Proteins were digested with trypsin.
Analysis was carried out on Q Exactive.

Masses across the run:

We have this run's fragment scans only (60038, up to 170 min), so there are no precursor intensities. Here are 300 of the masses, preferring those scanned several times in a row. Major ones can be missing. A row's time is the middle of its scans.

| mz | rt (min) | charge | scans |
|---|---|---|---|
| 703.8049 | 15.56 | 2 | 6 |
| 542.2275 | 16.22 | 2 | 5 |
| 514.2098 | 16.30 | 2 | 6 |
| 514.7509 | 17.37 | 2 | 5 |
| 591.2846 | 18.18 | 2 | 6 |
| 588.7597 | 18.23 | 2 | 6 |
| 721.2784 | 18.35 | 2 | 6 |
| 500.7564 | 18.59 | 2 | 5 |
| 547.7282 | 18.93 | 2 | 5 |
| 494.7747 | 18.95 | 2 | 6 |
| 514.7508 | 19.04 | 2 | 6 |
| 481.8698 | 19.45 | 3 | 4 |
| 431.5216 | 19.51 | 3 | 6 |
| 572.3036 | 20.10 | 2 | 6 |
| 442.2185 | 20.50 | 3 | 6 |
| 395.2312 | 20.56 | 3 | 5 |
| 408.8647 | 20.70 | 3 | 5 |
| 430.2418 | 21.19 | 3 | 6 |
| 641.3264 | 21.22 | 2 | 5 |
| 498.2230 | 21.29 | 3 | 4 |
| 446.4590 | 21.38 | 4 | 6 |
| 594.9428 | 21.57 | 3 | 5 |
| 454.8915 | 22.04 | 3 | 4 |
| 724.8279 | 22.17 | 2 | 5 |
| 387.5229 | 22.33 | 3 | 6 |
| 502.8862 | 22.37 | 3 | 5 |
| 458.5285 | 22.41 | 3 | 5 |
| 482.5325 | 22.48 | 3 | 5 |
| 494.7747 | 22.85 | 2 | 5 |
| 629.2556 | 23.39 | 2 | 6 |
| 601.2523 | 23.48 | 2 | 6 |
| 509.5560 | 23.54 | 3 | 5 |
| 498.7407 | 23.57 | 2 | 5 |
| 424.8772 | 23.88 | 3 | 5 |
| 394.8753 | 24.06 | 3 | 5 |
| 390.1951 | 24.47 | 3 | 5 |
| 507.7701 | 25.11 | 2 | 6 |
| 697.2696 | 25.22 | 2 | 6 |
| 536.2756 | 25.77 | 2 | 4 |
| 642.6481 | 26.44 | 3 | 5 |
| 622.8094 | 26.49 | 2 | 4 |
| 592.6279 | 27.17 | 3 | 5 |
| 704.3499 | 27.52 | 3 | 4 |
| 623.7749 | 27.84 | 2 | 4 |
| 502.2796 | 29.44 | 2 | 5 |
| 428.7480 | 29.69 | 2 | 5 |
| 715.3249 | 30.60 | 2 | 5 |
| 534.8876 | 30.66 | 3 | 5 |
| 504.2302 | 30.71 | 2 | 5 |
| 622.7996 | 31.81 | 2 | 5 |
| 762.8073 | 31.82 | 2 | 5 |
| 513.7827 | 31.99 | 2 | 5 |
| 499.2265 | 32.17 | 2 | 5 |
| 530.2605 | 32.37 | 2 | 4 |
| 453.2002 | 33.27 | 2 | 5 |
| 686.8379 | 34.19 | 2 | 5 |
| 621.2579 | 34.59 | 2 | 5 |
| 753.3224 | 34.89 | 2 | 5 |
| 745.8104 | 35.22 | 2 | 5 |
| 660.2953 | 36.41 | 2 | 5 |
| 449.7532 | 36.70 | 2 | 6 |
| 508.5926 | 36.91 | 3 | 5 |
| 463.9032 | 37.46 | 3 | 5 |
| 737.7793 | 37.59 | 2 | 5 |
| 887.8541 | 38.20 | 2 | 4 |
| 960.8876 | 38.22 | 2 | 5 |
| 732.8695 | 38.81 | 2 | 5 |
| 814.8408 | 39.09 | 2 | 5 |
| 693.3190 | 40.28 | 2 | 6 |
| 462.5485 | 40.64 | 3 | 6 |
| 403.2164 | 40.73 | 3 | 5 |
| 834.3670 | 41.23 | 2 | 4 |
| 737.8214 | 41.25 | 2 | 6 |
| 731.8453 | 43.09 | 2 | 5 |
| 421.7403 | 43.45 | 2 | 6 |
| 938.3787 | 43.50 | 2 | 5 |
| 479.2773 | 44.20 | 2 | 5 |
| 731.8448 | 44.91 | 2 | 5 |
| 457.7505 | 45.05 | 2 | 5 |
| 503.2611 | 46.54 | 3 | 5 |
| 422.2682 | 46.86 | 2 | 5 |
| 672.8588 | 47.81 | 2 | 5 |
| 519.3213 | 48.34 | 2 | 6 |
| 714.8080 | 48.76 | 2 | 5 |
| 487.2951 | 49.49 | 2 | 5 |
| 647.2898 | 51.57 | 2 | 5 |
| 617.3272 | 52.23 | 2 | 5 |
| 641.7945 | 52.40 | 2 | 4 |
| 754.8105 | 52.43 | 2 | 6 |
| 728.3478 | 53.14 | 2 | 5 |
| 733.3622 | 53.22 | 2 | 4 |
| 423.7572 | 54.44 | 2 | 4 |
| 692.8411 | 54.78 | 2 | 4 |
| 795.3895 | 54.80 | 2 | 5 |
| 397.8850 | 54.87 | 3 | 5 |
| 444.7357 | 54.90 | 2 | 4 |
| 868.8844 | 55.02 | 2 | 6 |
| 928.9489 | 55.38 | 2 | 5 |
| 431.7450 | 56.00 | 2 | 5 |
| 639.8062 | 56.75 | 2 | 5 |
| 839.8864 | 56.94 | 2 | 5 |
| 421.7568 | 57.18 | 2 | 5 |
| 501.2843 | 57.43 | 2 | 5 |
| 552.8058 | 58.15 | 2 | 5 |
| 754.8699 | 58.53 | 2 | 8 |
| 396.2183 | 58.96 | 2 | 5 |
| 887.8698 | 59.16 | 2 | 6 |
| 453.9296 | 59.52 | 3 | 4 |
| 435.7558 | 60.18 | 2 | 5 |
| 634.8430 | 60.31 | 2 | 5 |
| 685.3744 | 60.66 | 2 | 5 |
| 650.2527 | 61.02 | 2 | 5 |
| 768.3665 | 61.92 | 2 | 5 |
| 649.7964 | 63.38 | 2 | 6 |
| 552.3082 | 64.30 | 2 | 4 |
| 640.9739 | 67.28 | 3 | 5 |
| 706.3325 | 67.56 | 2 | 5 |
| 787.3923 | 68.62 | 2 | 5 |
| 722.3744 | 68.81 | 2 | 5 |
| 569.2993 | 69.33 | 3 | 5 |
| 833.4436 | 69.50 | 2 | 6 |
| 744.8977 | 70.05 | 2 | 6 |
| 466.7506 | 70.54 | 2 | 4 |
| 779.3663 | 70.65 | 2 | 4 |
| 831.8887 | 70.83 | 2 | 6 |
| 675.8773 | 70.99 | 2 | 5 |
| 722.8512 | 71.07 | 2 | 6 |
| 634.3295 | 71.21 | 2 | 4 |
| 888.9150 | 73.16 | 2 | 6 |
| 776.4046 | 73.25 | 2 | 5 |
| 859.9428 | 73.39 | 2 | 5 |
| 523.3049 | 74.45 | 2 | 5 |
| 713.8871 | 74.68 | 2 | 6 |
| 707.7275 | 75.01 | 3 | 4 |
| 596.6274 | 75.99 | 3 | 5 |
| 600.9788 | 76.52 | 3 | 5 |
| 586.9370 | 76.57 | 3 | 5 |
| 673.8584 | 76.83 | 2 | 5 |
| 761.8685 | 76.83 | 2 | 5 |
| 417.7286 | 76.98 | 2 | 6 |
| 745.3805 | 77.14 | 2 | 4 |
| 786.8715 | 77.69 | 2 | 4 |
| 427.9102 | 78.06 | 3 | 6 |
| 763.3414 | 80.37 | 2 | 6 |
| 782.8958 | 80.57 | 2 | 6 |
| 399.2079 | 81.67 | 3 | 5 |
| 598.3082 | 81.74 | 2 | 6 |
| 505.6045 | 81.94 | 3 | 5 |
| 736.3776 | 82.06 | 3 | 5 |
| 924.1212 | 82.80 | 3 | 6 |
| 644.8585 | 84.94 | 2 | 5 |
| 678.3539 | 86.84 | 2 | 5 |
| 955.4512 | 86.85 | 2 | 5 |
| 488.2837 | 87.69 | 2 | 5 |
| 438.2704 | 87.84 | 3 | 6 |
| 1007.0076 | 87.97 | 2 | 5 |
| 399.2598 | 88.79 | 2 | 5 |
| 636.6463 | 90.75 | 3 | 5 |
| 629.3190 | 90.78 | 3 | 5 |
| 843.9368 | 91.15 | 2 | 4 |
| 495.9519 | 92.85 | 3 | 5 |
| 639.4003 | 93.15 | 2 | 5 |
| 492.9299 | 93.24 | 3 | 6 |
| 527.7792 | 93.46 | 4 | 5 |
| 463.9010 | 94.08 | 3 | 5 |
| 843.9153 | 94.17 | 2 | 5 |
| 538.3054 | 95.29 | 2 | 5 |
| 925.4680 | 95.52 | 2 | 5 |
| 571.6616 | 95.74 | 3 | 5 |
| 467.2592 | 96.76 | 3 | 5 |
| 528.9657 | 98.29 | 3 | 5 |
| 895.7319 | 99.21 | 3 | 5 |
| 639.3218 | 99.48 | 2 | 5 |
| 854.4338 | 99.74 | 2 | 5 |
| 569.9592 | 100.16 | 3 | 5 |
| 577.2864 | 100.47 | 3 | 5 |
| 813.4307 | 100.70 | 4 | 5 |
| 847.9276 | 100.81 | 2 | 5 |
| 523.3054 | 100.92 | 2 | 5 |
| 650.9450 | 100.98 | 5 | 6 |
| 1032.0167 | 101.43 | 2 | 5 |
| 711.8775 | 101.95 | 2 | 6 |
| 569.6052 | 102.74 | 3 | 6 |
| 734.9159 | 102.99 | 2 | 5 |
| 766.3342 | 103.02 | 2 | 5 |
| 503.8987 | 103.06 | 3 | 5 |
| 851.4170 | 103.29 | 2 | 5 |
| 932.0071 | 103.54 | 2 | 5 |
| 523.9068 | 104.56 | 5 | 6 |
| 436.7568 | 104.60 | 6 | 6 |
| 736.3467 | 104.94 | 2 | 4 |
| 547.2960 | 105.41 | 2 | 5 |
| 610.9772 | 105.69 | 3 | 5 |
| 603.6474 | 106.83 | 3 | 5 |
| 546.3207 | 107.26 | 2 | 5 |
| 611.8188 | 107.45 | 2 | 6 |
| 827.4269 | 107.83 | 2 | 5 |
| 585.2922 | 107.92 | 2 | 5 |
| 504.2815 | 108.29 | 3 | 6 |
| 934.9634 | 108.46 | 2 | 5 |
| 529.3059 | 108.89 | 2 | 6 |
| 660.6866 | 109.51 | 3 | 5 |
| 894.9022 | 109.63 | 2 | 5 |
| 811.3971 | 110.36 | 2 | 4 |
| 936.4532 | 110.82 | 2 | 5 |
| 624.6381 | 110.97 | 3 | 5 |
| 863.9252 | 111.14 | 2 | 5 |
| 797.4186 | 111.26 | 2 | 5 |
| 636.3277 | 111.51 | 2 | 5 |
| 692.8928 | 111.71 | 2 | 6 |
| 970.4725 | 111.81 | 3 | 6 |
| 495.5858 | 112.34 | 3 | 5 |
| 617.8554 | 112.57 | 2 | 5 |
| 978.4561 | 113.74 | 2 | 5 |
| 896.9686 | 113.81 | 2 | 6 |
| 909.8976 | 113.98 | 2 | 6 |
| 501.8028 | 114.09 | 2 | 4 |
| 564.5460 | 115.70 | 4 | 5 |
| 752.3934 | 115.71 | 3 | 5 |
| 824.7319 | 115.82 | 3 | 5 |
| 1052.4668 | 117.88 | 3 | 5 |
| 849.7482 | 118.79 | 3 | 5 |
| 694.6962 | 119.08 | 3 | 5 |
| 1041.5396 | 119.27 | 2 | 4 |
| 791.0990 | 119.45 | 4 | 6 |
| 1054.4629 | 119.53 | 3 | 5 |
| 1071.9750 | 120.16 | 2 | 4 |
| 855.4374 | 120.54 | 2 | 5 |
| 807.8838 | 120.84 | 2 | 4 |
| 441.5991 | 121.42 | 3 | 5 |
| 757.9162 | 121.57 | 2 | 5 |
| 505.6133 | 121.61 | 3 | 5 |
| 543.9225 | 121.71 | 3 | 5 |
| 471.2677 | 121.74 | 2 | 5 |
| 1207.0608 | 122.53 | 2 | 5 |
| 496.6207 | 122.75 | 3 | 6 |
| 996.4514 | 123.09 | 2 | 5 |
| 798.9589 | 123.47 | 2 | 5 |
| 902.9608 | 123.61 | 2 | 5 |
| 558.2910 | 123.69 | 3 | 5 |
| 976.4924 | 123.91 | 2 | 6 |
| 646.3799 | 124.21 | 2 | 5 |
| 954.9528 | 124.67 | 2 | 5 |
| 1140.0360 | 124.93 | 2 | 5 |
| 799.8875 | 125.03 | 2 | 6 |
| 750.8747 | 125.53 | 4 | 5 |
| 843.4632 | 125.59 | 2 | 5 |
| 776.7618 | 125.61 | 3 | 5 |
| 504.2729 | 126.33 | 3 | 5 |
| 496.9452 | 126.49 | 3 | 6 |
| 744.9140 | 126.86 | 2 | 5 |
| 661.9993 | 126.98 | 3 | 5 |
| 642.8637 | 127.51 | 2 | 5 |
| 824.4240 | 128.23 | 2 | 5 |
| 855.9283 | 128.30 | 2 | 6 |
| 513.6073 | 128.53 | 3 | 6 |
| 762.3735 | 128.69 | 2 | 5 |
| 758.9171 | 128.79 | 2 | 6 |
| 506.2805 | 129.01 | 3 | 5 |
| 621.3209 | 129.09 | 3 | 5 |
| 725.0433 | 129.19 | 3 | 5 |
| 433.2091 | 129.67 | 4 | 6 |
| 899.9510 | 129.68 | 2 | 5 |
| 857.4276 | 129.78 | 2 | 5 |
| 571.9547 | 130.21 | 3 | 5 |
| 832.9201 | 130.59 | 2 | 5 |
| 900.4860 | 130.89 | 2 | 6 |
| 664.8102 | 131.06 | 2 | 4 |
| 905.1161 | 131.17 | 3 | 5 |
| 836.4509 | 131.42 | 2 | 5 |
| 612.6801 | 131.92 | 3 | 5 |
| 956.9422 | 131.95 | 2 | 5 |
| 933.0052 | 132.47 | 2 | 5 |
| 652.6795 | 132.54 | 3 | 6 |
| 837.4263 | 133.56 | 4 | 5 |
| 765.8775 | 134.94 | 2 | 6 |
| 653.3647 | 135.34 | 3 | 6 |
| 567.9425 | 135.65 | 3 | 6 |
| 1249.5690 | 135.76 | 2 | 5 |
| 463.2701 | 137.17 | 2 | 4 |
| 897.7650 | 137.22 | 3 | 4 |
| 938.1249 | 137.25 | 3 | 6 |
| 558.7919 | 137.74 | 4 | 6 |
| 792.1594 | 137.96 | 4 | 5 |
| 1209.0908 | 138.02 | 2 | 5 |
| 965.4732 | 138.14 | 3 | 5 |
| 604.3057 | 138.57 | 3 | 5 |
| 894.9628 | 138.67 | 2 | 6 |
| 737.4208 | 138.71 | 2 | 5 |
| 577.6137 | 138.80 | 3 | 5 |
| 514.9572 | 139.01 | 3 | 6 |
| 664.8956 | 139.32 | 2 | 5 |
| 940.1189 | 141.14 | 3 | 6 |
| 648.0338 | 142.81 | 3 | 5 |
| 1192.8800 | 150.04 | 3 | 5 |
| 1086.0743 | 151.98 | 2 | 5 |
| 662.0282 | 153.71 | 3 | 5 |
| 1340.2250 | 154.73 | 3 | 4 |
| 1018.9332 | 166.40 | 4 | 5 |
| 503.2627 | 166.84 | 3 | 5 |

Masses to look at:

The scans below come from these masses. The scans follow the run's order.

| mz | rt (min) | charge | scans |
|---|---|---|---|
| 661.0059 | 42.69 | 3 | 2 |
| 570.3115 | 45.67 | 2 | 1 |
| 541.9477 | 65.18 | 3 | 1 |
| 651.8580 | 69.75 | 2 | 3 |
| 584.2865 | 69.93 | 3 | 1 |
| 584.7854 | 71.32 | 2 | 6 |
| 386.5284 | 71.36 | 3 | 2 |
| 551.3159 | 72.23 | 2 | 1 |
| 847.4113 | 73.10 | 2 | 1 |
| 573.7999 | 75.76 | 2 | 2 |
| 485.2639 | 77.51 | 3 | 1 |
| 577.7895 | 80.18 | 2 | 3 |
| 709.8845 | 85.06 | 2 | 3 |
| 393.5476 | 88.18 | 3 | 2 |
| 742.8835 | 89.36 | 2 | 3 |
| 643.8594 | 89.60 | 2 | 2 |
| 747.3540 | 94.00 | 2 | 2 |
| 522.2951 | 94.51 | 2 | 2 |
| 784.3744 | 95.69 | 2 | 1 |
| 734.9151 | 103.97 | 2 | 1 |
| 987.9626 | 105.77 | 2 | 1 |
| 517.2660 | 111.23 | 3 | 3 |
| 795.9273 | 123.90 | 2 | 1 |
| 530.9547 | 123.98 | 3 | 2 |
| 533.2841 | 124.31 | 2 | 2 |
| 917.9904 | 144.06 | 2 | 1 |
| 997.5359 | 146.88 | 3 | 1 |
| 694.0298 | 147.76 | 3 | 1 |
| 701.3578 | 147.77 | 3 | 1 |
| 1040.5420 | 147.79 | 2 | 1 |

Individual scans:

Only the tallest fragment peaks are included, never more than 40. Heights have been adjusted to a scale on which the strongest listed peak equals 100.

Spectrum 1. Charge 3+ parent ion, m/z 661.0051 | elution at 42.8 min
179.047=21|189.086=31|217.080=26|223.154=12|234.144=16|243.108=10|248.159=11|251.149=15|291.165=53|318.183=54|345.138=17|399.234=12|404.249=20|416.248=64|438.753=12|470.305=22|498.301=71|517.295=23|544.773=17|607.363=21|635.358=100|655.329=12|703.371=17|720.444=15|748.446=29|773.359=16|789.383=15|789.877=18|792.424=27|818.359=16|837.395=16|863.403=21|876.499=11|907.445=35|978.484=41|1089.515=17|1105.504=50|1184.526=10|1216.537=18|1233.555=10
Assignments:
234.144 → y2 +SK
291.165 → y3 +G
404.249 → y4 +I
703.371 → y7 +GNQ
863.403 → y8 +C[Carbamidomethyl]
1105.504 → y11 +GGQ
1233.555 → y12 +Q
399.234 → b3 +REI
748.446 → b6 +LHV
876.499 → b7 +Q
438.753 → b7++
789.383 → b14++
1216.537 → y12-NH3
720.444 → a6
655.329 → precursor-NH3+++
243.108 → internal-QGG
ID: REILHVQGGQC[Carbamidomethyl]GNQIGSK
Posterior probability: 0.90

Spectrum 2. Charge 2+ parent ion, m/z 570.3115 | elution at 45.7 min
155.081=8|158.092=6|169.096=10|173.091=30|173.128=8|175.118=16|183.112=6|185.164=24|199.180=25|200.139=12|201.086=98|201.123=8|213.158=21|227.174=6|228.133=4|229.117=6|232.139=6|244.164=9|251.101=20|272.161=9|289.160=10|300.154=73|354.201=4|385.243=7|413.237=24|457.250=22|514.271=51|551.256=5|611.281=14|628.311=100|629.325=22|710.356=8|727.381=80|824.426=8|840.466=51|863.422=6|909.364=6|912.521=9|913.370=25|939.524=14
Assignments:
175.118 → y1 +R
232.139 → y2 +G
457.250 → y5 +PGA
514.271 → y6 +G
628.311 → y7 +N
727.381 → y8 +V
840.466 → y9 +L
939.524 → y10 +V
201.086 → b2 +AE
300.154 → b3 +V
413.237 → b4 +L
158.092 → y1-NH3
611.281 → y7-NH3
710.356 → y8-NH3
173.091 → a2
272.161 → a3
385.243 → a4
155.081 → internal-GP
185.164 → internal-VL-CO
201.123 → internal-EV-CO
213.158 → internal-VL
229.117 → internal-EV
ID: AEVLVNGPGAGR
Posterior probability: 0.99

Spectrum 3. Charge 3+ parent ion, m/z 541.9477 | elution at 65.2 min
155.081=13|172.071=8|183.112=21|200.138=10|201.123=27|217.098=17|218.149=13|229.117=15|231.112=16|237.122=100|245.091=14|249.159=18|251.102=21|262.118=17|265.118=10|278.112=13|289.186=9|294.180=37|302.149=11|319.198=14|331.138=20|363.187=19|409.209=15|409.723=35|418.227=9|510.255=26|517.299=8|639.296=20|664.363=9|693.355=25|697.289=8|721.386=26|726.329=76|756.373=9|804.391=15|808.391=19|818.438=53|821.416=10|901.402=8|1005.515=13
Assignments:
218.149 → y2 +AK
319.198 → y3 +T
1005.515 → y9
229.117 → b2 +LD
200.138 → y2-H2O
201.123 → a2
ID: LDYNIN[Deamidated]DKNTLTAK
Posterior probability: 0.25
Runners-up: LDYNINDKN[Deamidated]TLTAK - 0.20

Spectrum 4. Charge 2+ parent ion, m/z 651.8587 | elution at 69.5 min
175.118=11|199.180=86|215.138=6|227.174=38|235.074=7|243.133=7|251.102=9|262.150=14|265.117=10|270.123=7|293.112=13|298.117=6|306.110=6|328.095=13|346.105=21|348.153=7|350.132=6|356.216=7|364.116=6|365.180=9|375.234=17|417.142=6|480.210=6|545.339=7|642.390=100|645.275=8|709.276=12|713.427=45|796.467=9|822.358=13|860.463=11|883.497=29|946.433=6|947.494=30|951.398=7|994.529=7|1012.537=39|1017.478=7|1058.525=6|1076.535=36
Assignments:
175.118 → y1 +R
262.150 → y2 +S
375.234 → y3 +I
545.339 → y5 +GI
642.390 → y6 +P
713.427 → y7 +A
860.463 → y8 +M[Oxidation]
947.494 → y9 +S
1076.535 → y10 +E
227.174 → b2 +LI
356.216 → b3 +E
796.467 → y8-CH4SO
883.497 → y9-CH4SO
1012.537 → y10-CH4SO
1058.525 → y10-H2O
199.180 → a2
215.138 → internal-IE-CO
235.074 → internal-SM[Oxidation]
243.133 → internal-IE
306.110 → internal-SM[Oxidation]A
346.105 → internal-ESM[Oxidation]-H2O
364.116 → internal-ESM[Oxidation]
ID: LIESM[Oxidation]APGIISR
Posterior probability: 0.99

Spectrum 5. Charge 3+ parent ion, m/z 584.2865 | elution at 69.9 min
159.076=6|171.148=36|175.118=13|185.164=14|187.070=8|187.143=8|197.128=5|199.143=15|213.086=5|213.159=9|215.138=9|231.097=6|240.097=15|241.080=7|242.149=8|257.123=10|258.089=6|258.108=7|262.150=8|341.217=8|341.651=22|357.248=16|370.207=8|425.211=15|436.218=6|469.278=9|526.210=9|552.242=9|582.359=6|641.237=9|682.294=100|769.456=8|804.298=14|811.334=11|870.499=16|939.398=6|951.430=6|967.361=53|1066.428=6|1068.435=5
Assignments:
175.118 → y1 +R
262.150 → y2 +S
425.211 → y3 +Y
682.294 → y5 +PC[Carbamidomethyl]
341.651 → y5++
811.334 → y6 +E
939.398 → y7 +Q
1068.435 → y8 +E
213.159 → b2 +VL
341.217 → b3 +Q
469.278 → b4 +Q
582.359 → b5 +L
526.210 → y8-NH3++
185.164 → a2
187.143 → internal-LT-CO
197.128 → internal-LT-H2O
213.086 → internal-TE-H2O
215.138 → internal-LT
231.097 → internal-TE
240.097 → internal-EQ-H2O
242.149 → internal-LQ
257.123 → internal-QQ
258.089 → internal-PC[Carbamidomethyl]
258.108 → internal-EQ
370.207 → internal-LQQ
ID: VLQQLTEQEPC[Carbamidomethyl]YSR
Posterior probability: 0.99

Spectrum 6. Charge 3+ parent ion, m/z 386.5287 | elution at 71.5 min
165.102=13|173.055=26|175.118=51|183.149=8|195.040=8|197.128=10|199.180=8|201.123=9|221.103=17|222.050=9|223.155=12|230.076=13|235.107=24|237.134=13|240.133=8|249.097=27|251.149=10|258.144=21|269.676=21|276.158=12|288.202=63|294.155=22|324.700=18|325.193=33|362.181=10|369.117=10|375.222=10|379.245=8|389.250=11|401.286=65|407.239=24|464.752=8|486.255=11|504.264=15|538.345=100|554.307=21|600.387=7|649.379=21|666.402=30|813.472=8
Assignments:
175.118 → y1 +R
288.202 → y2 +L
401.286 → y3 +I
538.345 → y4 +H
269.676 → y4++
666.402 → y5 +Q
813.472 → y6 +F
407.239 → y6++
464.752 → y7++ +D
173.055 → b2 +DG
230.076 → b3 +G
649.379 → y5-NH3
325.193 → y5-NH3++
223.155 → internal-HI-CO
251.149 → internal-HI
ID: DGGDFQHILR
Posterior probability: 0.99

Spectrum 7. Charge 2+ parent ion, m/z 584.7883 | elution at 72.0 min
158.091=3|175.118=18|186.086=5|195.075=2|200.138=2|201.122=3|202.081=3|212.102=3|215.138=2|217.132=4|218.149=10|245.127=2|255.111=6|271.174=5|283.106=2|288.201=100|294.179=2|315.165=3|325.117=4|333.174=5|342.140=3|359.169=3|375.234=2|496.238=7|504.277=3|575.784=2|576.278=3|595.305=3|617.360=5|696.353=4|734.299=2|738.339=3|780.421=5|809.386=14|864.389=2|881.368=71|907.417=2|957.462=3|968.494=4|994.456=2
Assignments: -
ID: no confident match

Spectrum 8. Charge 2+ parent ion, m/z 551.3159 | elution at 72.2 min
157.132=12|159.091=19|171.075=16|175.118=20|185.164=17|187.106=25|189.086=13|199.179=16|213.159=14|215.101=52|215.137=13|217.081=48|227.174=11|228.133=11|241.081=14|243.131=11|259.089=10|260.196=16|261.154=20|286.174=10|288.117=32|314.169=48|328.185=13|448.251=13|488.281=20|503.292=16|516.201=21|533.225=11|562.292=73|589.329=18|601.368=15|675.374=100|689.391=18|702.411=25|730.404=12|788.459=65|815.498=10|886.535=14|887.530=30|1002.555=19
Assignments:
175.118 → y1 +R
448.251 → y4 +ATT
562.292 → y5 +N
675.374 → y6 +L
788.459 → y7 +L
887.530 → y8 +V
1002.555 → y9 +D
215.101 → b2 +VD
314.169 → b3 +V
187.106 → a2
286.174 → a3
185.164 → internal-VL-CO
199.179 → internal-LL-CO
213.159 → internal-VL
227.174 → internal-LL
228.133 → internal-LN
328.185 → internal-DVL
ID: VDVLLNATTR
Posterior probability: 0.99

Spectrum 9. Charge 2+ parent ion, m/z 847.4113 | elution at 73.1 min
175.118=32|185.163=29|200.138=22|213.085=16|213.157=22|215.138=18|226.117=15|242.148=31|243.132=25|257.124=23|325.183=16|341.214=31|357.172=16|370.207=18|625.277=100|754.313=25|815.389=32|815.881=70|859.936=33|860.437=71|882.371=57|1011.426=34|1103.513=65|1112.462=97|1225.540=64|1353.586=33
Compared with scan 5, this peptide measures about 57.03 Da lighter. The peaks in common include scan 5's b2, b3 and y1. Moved by the same mass: that scan's y5 to 625.277, y6 to 754.313, y7 to 882.371, y8 to 1011.426.
Assignments:
175.118 → y1 +R
625.277 → y5
754.313 → y6 +E
882.371 → y7 +Q
1011.426 → y8 +E
1112.462 → y9 +T
1225.540 → y10 +L
1353.586 → y11 +Q
213.157 → b2 +VL
341.214 → b3 +Q
185.163 → a2
215.138 → internal-LT
242.148 → internal-LQ
257.124 → internal-QQ
370.207 → internal-LQQ
ID: VLQQLTEQEPCYSR
Posterior probability: 0.99

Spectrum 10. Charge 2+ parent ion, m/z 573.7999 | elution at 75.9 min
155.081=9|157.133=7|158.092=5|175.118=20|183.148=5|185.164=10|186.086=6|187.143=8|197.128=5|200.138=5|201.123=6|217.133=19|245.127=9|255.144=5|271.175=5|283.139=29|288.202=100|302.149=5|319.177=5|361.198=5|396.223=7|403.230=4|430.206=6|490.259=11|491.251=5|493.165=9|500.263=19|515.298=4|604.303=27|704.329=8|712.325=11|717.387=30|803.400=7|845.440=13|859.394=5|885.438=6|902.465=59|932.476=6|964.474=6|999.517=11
Assignments:
175.118 → y1 +R
288.202 → y2 +L
403.230 → y3 +D
490.259 → y4 +S
604.303 → y5 +N
717.387 → y6 +L
845.440 → y7 +Q
902.465 → y8 +G
999.517 → y9 +P
500.263 → y9++
245.127 → b2 +FP
302.149 → b3 +G
430.206 → b4 +Q
859.394 → b8
158.092 → y1-NH3
271.175 → y2-NH3
885.438 → y8-NH3
217.133 → a2
155.081 → internal-PG
186.086 → internal-GQ
283.139 → internal-PGQ
396.223 → internal-PGQL
ID: FPGQLNSDLR
Posterior probability: 0.99

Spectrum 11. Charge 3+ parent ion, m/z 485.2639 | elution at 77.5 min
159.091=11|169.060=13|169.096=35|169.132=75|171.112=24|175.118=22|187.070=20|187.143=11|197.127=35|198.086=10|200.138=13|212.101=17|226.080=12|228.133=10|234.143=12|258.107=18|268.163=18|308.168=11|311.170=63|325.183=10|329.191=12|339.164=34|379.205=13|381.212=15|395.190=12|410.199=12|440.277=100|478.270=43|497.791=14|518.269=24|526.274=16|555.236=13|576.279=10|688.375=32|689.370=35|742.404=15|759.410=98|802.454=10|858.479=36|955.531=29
Assignments:
234.143 → y2 +SK
381.212 → y3 +F
518.269 → y4 +H
688.375 → y6 +GL
759.410 → y7 +A
858.479 → y8 +V
955.531 → y9 +P
478.270 → y9++
187.070 → b2 +EG
258.107 → b3 +A
169.060 → b2-H2O
339.164 → b4-H2O
410.199 → b5-H2O
228.133 → internal-GAV
268.163 → internal-APV
308.168 → internal-GLH
325.183 → internal-PVAG
379.205 → internal-AGLH
ID: EGAVAAPVAGLHFSK
Posterior probability: 0.99

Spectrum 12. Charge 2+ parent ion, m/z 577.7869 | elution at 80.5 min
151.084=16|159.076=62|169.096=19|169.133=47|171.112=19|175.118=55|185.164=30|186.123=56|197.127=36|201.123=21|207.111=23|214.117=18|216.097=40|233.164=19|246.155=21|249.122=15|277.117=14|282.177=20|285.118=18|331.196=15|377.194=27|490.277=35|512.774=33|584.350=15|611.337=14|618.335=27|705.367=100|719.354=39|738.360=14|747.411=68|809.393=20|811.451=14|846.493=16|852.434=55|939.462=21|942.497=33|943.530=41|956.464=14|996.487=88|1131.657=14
Assignments:
175.118 → y1 +R
246.155 → y2 +A
705.367 → y6
852.434 → y7 +F
939.462 → y8 +S
996.487 → y9 +G
159.076 → b2 +SA
216.097 → b3 +G
285.118 → b4-H2O
ID: SAGSFAQLM[Oxidation]AR
Posterior probability: 0.99

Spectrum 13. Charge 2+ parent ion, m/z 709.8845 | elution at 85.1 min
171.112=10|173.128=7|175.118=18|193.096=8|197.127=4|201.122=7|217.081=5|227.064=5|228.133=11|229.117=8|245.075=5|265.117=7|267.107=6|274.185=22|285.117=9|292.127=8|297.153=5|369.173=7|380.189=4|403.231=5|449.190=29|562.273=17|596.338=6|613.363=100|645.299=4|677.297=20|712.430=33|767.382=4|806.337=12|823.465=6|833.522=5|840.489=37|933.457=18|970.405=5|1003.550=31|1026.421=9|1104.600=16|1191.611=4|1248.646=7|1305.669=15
Assignments:
175.118 → y1 +R
274.185 → y2 +V
403.231 → y3 +E
613.363 → y5 +PL
712.430 → y6 +V
840.489 → y7 +Q
1003.550 → y8 +Y
1104.600 → y9 +T
1248.646 → y11 +GS
1305.669 → y12 +G
171.112 → b2 +IG
228.133 → b3 +G
596.338 → y5-NH3
823.465 → y7-NH3
297.153 → b4-H2O
197.127 → internal-VP
201.122 → internal-EV-CO
229.117 → internal-EV
265.117 → internal-TY
292.127 → internal-YQ
ID: IGGSTYQVPLEVR
Posterior probability: 0.99

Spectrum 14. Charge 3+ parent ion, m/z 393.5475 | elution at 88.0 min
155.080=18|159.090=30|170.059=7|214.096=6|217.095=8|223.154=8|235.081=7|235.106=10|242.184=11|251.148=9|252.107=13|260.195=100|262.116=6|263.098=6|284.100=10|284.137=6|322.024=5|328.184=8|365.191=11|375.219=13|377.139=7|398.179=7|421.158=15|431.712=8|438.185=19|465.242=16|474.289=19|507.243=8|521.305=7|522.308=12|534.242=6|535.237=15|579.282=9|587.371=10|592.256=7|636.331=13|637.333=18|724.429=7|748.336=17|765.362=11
Assignments:
260.195 → y2 +LK
375.219 → y3 +D
474.289 → y4 +V
587.371 → y5 +I
724.429 → y6 +H
155.080 → b2 +GP
592.256 → b5 +WNH
242.184 → y2-H2O
223.154 → internal-HI-CO
251.148 → internal-HI
252.107 → internal-NH
284.137 → internal-PW
328.184 → internal-IVD
365.191 → internal-NHI
398.179 → internal-PWN
438.185 → internal-WNH
465.242 → internal-HIVD
535.237 → internal-PWNH
159.090 → imm W
ID: GPWNHIVDLK
Posterior probability: 0.99

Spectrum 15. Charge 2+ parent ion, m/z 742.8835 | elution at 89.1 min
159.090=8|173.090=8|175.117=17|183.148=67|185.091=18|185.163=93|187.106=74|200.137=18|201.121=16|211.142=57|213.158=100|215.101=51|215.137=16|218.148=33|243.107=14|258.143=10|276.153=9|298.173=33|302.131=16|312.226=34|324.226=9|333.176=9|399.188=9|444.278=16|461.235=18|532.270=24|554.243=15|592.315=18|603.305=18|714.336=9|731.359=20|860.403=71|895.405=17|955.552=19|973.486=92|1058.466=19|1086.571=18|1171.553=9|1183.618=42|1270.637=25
Assignments:
218.148 → y2 +AK
333.176 → y3 +D
461.235 → y4 +Q
532.270 → y5 +A
603.305 → y6 +A
731.359 → y7 +Q
860.403 → y8 +E
973.486 → y9 +I
1086.571 → y10 +I
1183.618 → y11 +P
592.315 → y11++
215.101 → b2 +DV
302.131 → b3 +S
399.188 → b4 +P
200.137 → y2-H2O
201.121 → y2-NH3
714.336 → y7-NH3
187.106 → a2
183.148 → internal-PI-CO
185.091 → internal-SP
211.142 → internal-PI
298.173 → internal-SPI
324.226 → internal-PII
ID: DVSPIIEQAAQDAK
Posterior probability: 0.99

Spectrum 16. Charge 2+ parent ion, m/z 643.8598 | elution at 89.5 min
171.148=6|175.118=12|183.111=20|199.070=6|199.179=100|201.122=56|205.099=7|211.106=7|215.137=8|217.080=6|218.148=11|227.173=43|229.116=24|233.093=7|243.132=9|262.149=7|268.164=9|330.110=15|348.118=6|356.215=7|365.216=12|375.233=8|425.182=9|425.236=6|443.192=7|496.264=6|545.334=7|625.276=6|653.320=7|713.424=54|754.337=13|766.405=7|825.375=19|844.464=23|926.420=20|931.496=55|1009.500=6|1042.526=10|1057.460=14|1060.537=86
Relative to scan 4, this peptide measures about 16.00 Da lighter. Shared peaks include scan 4's b2, b3, y1, y2, y3, y5 and y7. Moved by the same mass: scan 4's y8 to 844.464, y9 to 931.496, y10 to 1060.537.
Assignments:
175.118 → y1 +R
262.149 → y2 +S
375.233 → y3 +I
545.334 → y5 +GI
713.424 → y7 +AP
844.464 → y8 +M
931.496 → y9 +S
1060.537 → y10 +E
227.173 → b2 +LI
356.215 → b3 +E
1042.526 → y10-H2O
425.236 → b4-H2O
199.179 → a2
183.111 → internal-IS-H2O
199.070 → internal-ES-H2O
201.122 → internal-IS
215.137 → internal-IE-CO
217.080 → internal-ES
243.132 → internal-IE
268.164 → internal-PGI
330.110 → internal-ESM-H2O
348.118 → internal-ESM
ID: LIESMAPGIISR
Posterior probability: 0.99

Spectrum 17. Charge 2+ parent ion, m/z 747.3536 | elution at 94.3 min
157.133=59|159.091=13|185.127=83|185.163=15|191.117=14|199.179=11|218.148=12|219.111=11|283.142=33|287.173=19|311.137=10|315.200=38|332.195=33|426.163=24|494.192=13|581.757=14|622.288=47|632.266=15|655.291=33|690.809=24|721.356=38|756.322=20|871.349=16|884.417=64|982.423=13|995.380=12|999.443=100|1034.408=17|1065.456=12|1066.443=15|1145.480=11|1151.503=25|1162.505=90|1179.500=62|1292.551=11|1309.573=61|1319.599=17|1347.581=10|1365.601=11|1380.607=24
Assignments: -
ID: not identified

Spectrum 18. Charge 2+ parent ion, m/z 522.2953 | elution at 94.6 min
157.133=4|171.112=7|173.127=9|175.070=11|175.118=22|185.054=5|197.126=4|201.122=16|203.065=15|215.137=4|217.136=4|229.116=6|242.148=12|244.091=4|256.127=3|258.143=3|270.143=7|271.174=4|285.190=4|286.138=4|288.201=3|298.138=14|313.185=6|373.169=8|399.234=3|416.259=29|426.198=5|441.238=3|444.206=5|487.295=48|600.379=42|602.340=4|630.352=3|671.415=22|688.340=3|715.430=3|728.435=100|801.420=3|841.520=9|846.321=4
Assignments:
175.118 → y1 +R
288.201 → y2 +I
416.259 → y4 +GA
487.295 → y5 +A
600.379 → y6 +L
671.415 → y7 +A
728.435 → y8 +G
841.520 → y9 +L
203.065 → b2 +DS
373.169 → b4 +LG
444.206 → b5 +A
271.174 → y2-NH3
399.234 → y4-NH3
185.054 → b2-H2O
298.138 → b3-H2O
426.198 → b5-H2O
175.070 → a2
171.112 → internal-LG
173.127 → internal-SL-CO
201.122 → internal-SL
242.148 → internal-LGA
258.143 → internal-SLG
313.185 → internal-GALA
ID: DSLGALAGAIR
Posterior probability: 0.99

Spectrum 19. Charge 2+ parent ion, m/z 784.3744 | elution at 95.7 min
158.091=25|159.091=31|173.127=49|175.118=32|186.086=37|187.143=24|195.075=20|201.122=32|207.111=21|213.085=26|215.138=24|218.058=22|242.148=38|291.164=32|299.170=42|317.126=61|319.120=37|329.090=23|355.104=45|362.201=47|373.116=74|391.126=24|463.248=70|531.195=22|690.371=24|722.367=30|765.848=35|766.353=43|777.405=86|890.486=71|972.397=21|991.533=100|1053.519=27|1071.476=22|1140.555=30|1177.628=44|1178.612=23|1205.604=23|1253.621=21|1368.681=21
Assignments:
291.164 → y3 +GSK
362.201 → y4 +A
463.248 → y5 +T
690.371 → y7 +NI
777.405 → y8 +S
890.486 → y9 +I
991.533 → y10 +T
391.126 → b3 +ETC[Carbamidomethyl]
213.085 → b2-H2O
373.116 → b3-H2O
173.127 → internal-IS-CO
187.143 → internal-TI-CO
201.122 → internal-IS
215.138 → internal-TI
159.091 → imm W
ID: ETC[Carbamidomethyl]WTISNITAGSK
Posterior probability: 0.99

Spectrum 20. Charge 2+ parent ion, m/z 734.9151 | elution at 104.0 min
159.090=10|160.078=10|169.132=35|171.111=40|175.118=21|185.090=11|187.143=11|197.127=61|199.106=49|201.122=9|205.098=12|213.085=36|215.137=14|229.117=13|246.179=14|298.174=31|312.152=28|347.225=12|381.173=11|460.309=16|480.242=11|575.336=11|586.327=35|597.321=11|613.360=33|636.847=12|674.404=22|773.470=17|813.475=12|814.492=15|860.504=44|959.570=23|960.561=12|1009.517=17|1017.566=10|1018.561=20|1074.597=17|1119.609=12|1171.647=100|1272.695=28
Assignments:
246.179 → y2 +VK
347.225 → y3 +T
460.309 → y4 +L
575.336 → y5 +D
674.404 → y6 +V
773.470 → y7 +V
860.504 → y8 +S
959.570 → y9 +V
1074.597 → y10 +D
1171.647 → y11 +P
586.327 → y11++
1272.695 → y12 +T
636.847 → y12++
197.127 → b2 +VP
298.174 → b3 +T
1009.517 → b10
169.132 → a2
171.111 → internal-PT-CO
185.090 → internal-PD-CO
187.143 → internal-LT-CO
199.106 → internal-PT
201.122 → internal-TV
213.085 → internal-PD
215.137 → internal-LT
229.117 → internal-DL
312.152 → internal-PDV
597.321 → internal-PDVSVV
ID: VPTPDVSVVDLTVK
Posterior probability: 0.99

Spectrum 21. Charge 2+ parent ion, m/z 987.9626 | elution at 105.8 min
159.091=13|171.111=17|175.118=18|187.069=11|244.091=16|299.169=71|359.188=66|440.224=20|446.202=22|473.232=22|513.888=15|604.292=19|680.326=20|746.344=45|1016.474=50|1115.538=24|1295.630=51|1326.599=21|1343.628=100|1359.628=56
Assignments: -
ID: no peptide assigned

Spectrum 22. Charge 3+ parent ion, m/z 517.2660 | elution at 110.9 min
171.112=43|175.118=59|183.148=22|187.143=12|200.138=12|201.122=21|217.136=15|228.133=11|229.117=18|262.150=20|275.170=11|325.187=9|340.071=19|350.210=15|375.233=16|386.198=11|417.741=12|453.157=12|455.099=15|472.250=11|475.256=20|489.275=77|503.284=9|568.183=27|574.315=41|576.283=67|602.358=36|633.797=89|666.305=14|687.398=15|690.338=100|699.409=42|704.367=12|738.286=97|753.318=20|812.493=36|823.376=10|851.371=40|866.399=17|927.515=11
Assignments:
175.118 → y1 +R
262.150 → y2 +S
375.233 → y3 +I
489.275 → y4 +N
602.358 → y5 +L
699.409 → y6 +P
350.210 → y6++
812.493 → y7 +L
475.256 → y8++ +D[Cation:Na]
690.338 → y12++
171.112 → b2 +GI
738.286 → b7
851.371 → b8 +L
472.250 → y4-NH3
823.376 → a8
200.138 → internal-LN-CO
201.122 → internal-IS
228.133 → internal-LN
325.187 → internal-PLN
ID: GIVDSEDLPLNISR with a sodium ion in place of a proton (+21.982 Da) (unlocalised)
Posterior probability: 0.90

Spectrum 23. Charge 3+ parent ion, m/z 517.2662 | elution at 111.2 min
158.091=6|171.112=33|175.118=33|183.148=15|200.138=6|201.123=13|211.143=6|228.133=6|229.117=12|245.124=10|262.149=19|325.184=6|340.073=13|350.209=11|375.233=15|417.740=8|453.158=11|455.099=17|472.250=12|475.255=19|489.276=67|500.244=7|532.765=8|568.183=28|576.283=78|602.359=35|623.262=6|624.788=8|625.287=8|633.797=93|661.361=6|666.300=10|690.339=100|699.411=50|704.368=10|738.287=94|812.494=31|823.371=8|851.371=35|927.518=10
The same precursor as scan 22 and at about the same time. A modification may sit on another residue here, which would move the fragments between the two sites. The peaks in common include that scan's y2, y3, y4, y5, y6, y6++, y7 and y12++.
Assignments:
175.118 → y1 +R
262.149 → y2 +S
375.233 → y3 +I
489.276 → y4 +N
602.359 → y5 +L
699.411 → y6 +P
350.209 → y6++
812.494 → y7 +L
927.518 → y8 +D
690.339 → y12++
171.112 → b2 +GI
623.262 → b6
738.287 → b7 +D
851.371 → b8 +L
158.091 → y1-NH3
245.124 → y2-NH3
472.250 → y4-NH3
823.371 → a8
183.148 → internal-LP-CO
200.138 → internal-LN-CO
201.123 → internal-IS
211.143 → internal-LP
228.133 → internal-LN
229.117 → internal-DL
325.184 → internal-PLN
453.158 → internal-VD[Cation:Na]SE
ID: GIVDSEDLPLNISR with a sodium ion in place of a proton (+21.982 Da); the site is not settled
Posterior probability: 0.90

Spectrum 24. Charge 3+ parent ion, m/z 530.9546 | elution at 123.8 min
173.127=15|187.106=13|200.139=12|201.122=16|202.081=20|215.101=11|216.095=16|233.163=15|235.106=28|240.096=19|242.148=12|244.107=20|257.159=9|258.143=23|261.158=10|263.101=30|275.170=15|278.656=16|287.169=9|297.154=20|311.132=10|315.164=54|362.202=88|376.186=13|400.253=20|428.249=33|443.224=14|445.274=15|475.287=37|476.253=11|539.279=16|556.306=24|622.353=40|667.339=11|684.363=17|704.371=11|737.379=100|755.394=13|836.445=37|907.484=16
Assignments:
275.170 → y2 +QK
362.202 → y3 +S
475.287 → y4 +I
622.353 → y5 +F
737.379 → y6 +D
836.445 → y7 +V
907.484 → y8 +A
201.122 → b2 +IS
315.164 → b3 +N
428.249 → b4 +L
556.306 → b5 +Q
684.363 → b6 +Q
755.394 → b7 +A
257.159 → y2-H2O
258.143 → y2-NH3
297.154 → b3-H2O
539.279 → b5-NH3
667.339 → b6-NH3
173.127 → a2
287.169 → a3
400.253 → a4
187.106 → internal-VD-CO
202.081 → internal-SN
215.101 → internal-VD
216.095 → internal-SQ
233.163 → internal-FI-CO
235.106 → internal-DF-CO
242.148 → internal-LQ
261.158 → internal-FI
263.101 → internal-DF
376.186 → internal-DFI
443.224 → internal-SNLQ
ID: ISNLQQAVDFISQK
Posterior probability: 0.99

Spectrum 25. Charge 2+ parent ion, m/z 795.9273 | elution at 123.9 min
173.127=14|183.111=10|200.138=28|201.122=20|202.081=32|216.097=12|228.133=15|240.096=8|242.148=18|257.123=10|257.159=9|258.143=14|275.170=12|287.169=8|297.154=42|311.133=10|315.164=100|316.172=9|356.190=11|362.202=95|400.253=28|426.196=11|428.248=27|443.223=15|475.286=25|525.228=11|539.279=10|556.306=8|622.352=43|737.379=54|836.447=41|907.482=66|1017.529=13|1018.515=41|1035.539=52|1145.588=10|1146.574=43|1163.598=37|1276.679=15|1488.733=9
Same neutral mass as scan 24, at another charge and at about the same time. The peaks in common include that scan's b5, y2, y3, y4, y5, y6, y7 and y8.
Assignments:
275.170 → y2 +QK
362.202 → y3 +S
475.286 → y4 +I
622.352 → y5 +F
737.379 → y6 +D
836.447 → y7 +V
907.482 → y8 +A
1035.539 → y9 +Q
1163.598 → y10 +Q
1276.679 → y11 +L
201.122 → b2 +IS
315.164 → b3 +N
428.248 → b4 +L
556.306 → b5 +Q
257.159 → y2-H2O
258.143 → y2-NH3
1017.529 → y9-H2O
1018.515 → y9-NH3
1145.588 → y10-H2O
1146.574 → y10-NH3
183.111 → b2-H2O
297.154 → b3-H2O
539.279 → b5-NH3
173.127 → a2
287.169 → a3
400.253 → a4
200.138 → internal-NL-CO
202.081 → internal-SN
216.097 → internal-SQ
228.133 → internal-NL
242.148 → internal-LQ
257.123 → internal-QQ
356.190 → internal-NLQ
443.223 → internal-SNLQ
ID: ISNLQQAVDFISQK
Posterior probability: 0.99

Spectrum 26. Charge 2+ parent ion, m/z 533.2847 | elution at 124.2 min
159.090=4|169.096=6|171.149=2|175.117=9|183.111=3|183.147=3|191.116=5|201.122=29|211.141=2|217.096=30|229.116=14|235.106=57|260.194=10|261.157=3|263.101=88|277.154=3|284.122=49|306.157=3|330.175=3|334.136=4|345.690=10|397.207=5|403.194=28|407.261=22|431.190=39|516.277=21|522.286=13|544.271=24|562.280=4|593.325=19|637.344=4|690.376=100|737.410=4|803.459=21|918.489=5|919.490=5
Assignments:
260.194 → y2 +LK
407.261 → y3 +F
522.286 → y4 +D
593.325 → y5 +A
690.376 → y6 +P
345.690 → y6++
803.459 → y7 +L
918.489 → y8 +D
263.101 → b2 +FD
544.271 → b5 +LPA
235.106 → a2
516.277 → a5
169.096 → internal-PA
183.147 → internal-LP-CO
201.122 → internal-DL-CO
211.141 → internal-LP
229.116 → internal-DL
261.157 → internal-FL
284.122 → internal-PAD
334.136 → internal-ADF
397.207 → internal-DLPA
431.190 → internal-PADF
919.490 → y8 iso1
ID: FDLPADFLK
Posterior probability: 0.99

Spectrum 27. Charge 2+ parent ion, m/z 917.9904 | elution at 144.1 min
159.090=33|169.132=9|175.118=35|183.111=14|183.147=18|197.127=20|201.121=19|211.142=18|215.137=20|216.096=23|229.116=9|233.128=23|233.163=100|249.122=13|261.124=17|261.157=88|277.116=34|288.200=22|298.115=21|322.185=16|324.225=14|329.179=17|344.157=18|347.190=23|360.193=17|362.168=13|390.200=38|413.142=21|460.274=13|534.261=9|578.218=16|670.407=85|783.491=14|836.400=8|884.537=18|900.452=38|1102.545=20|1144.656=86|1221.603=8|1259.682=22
Assignments:
347.190 → y3 +AEK
460.274 → y4 +I
670.407 → y6 +PI
783.491 → y7 +L
884.537 → y8 +T
1144.656 → y10 +PY
1259.682 → y11 +D
261.157 → b2 +LF
390.200 → b3 +E
329.179 → y3-H2O
233.163 → a2
183.147 → internal-LP-CO
197.127 → internal-TL-H2O
211.142 → internal-LP
215.137 → internal-TL
249.122 → internal-FE-CO
277.116 → internal-FE
324.225 → internal-LPI
344.157 → internal-PYT-H2O
362.168 → internal-PYT
578.218 → internal-FEWD
159.090 → imm W
ID: LFEWDPYTLPIIAEK
Posterior probability: 0.90

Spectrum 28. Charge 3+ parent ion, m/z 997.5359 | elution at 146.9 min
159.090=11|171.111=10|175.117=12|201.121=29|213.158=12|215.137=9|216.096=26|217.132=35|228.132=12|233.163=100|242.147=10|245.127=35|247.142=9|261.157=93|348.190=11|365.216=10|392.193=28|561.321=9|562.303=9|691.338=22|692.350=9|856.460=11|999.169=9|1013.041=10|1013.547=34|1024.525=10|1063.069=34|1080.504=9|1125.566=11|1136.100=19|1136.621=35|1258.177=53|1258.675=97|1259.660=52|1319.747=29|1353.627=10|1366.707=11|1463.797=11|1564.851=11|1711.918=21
Assignments:
561.321 → y5
1319.747 → y12
1463.797 → y14 +GS
1564.851 → y15 +T
1711.918 → y16 +F
856.460 → y16++
1013.041 → y19++ +AEI
1136.100 → y21++ +FV
1258.177 → y23++ +PF
261.157 → b2 +FL
348.190 → b3 +S
233.163 → a2
392.193 → internal-PFF
691.338 → internal-PFFVAE
1258.675 → y23++ iso1
ID: FLSQPFFVAEIFTGSPGK[Methyl]YVSLAETIK
Posterior probability: 0.30

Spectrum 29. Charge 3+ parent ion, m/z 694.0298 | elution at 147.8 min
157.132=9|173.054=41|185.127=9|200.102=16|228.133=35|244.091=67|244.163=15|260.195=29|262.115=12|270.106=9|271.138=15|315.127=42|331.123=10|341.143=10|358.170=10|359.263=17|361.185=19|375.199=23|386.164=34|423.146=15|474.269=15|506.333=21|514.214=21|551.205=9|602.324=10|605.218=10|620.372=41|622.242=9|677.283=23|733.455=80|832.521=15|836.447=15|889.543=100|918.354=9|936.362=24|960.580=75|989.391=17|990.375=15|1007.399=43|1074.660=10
Assignments:
260.195 → y2 +LK
359.263 → y3 +V
506.333 → y4 +F
620.372 → y5 +N
733.455 → y6 +L
832.521 → y7 +V
889.543 → y8 +G
960.580 → y9 +A
173.054 → b2 +DG
244.091 → b3 +A
315.127 → b4 +A
386.164 → b5 +A
677.283 → b7 +QY
936.362 → b10 +GSD
1007.399 → b11 +A
918.354 → b10-H2O
989.391 → b11-H2O
990.375 → b11-NH3
358.170 → a5
157.132 → internal-AI-CO
185.127 → internal-AI
200.102 → internal-AQ
228.133 → internal-LN
262.115 → internal-NF
271.138 → internal-AAQ
331.123 → internal-GSDA
361.185 → internal-NFV
375.199 → internal-LNF
423.146 → internal-YGSD
474.269 → internal-VLNF
ID: DGAAAQYGSDAIAGVLNFVLK
Posterior probability: 0.99

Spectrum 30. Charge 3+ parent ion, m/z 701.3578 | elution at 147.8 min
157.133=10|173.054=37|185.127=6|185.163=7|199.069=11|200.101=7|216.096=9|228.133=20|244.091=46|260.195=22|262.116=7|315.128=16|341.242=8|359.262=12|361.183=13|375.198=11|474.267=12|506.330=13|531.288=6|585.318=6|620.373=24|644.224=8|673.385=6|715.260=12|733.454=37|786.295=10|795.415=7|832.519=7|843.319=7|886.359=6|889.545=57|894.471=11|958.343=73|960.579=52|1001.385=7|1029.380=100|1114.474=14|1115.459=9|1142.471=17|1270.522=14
Compared with scan 29, this peptide measures about 21.98 Da heavier. Recurring here: that scan's y2, y3, y4, y5, y6, y7, y8 and y9. Moved by the same mass: that scan's b10 to 958.343, b11 to 1029.380.
Assignments:
260.195 → y2 +LK
359.262 → y3 +V
506.330 → y4 +F
620.373 → y5 +N
733.454 → y6 +L
832.519 → y7 +V
889.545 → y8 +G
960.579 → y9 +A
173.054 → b2 +DG
244.091 → b3 +A
315.128 → b4 +A
958.343 → b10
1029.380 → b11 +A
1142.471 → b12 +I
1270.522 → b14 +AG
216.096 → a3
1001.385 → a11
1114.474 → a12
157.133 → internal-AI-CO
185.127 → internal-AI
200.101 → internal-AQ
228.133 → internal-LN
262.116 → internal-NF
361.183 → internal-NFV
375.198 → internal-LNF
474.267 → internal-VLNF
ID: DGAAAQYGSDAIAGVLNFVLK with a sodium ion in place of a proton (+21.982 Da); the site is not settled
Posterior probability: 0.90

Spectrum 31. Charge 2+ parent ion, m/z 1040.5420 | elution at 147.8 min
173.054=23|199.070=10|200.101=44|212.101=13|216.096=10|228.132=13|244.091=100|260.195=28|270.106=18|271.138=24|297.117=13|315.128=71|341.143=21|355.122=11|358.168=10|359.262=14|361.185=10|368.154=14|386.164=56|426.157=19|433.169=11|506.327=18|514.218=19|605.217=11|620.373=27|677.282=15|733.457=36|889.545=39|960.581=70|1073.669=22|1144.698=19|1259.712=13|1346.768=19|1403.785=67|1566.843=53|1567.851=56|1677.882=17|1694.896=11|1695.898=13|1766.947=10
Same neutral mass as scan 29, in a different charge state and at about the same time. The peaks in common include scan 29's b7, y2, y3, y4, y5, y6, y8 and y9.
Assignments:
260.195 → y2 +LK
359.262 → y3 +V
506.327 → y4 +F
620.373 → y5 +N
733.457 → y6 +L
889.545 → y8 +GV
960.581 → y9 +A
1073.669 → y10 +I
1144.698 → y11 +A
1346.768 → y13 +SD
1403.785 → y14 +G
1566.843 → y15 +Y
1694.896 → y16 +Q
173.054 → b2 +DG
244.091 → b3 +A
315.128 → b4 +A
386.164 → b5 +A
514.218 → b6 +Q
677.282 → b7 +Y
1677.882 → y16-NH3
297.117 → b4-H2O
368.154 → b5-H2O
216.096 → a3
358.168 → a5
200.101 → internal-AQ
228.132 → internal-LN
271.138 → internal-AAQ
361.185 → internal-NFV
1567.851 → y15 iso1
1695.898 → y16 iso1
ID: DGAAAQYGSDAIAGVLNFVLK
Posterior probability: 0.99

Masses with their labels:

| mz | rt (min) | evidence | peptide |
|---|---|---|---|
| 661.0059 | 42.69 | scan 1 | REILHVQGGQC[Carbamidomethyl]GNQIGSK |
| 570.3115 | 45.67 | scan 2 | AEVLVNGPGAGR |
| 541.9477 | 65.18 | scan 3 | LDYNIN[Deamidated]DKNTLTAK (only a guess) |
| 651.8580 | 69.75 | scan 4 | LIESM[Oxidation]APGIISR |
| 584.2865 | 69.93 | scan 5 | VLQQLTEQEPC[Carbamidomethyl]YSR |
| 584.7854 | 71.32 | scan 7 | no label |
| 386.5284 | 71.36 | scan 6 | DGGDFQHILR |
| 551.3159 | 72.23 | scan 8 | VDVLLNATTR |
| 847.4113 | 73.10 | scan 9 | VLQQLTEQEPCYSR |
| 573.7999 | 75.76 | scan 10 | FPGQLNSDLR |
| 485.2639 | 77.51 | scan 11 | EGAVAAPVAGLHFSK |
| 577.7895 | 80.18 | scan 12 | SAGSFAQLM[Oxidation]AR |
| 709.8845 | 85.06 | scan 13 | IGGSTYQVPLEVR |
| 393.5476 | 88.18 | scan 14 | GPWNHIVDLK |
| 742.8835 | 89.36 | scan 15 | DVSPIIEQAAQDAK |
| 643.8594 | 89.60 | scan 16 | LIESMAPGIISR |
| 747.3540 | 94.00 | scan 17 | no label |
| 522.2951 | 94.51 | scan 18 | DSLGALAGAIR |
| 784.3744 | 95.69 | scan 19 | ETC[Carbamidomethyl]WTISNITAGSK |
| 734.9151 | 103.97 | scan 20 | VPTPDVSVVDLTVK |
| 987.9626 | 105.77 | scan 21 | no label |
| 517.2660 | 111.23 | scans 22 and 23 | GIVDSEDLPLNISR with a sodium ion in place of a proton (+21.982 Da); the site is not settled |
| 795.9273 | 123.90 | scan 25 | ISNLQQAVDFISQK |
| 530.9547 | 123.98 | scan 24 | ISNLQQAVDFISQK |
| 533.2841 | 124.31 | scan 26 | FDLPADFLK |
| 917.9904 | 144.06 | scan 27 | LFEWDPYTLPIIAEK |
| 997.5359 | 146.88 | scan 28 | FLSQPFFVAEIFTGSPGK[Methyl]YVSLAETIK (only a guess) |
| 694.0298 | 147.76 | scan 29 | DGAAAQYGSDAIAGVLNFVLK |
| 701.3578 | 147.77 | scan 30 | DGAAAQYGSDAIAGVLNFVLK and a sodium ion in place of a proton (+21.982 Da), position not fixed by the fragments |
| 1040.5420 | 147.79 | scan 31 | DGAAAQYGSDAIAGVLNFVLK |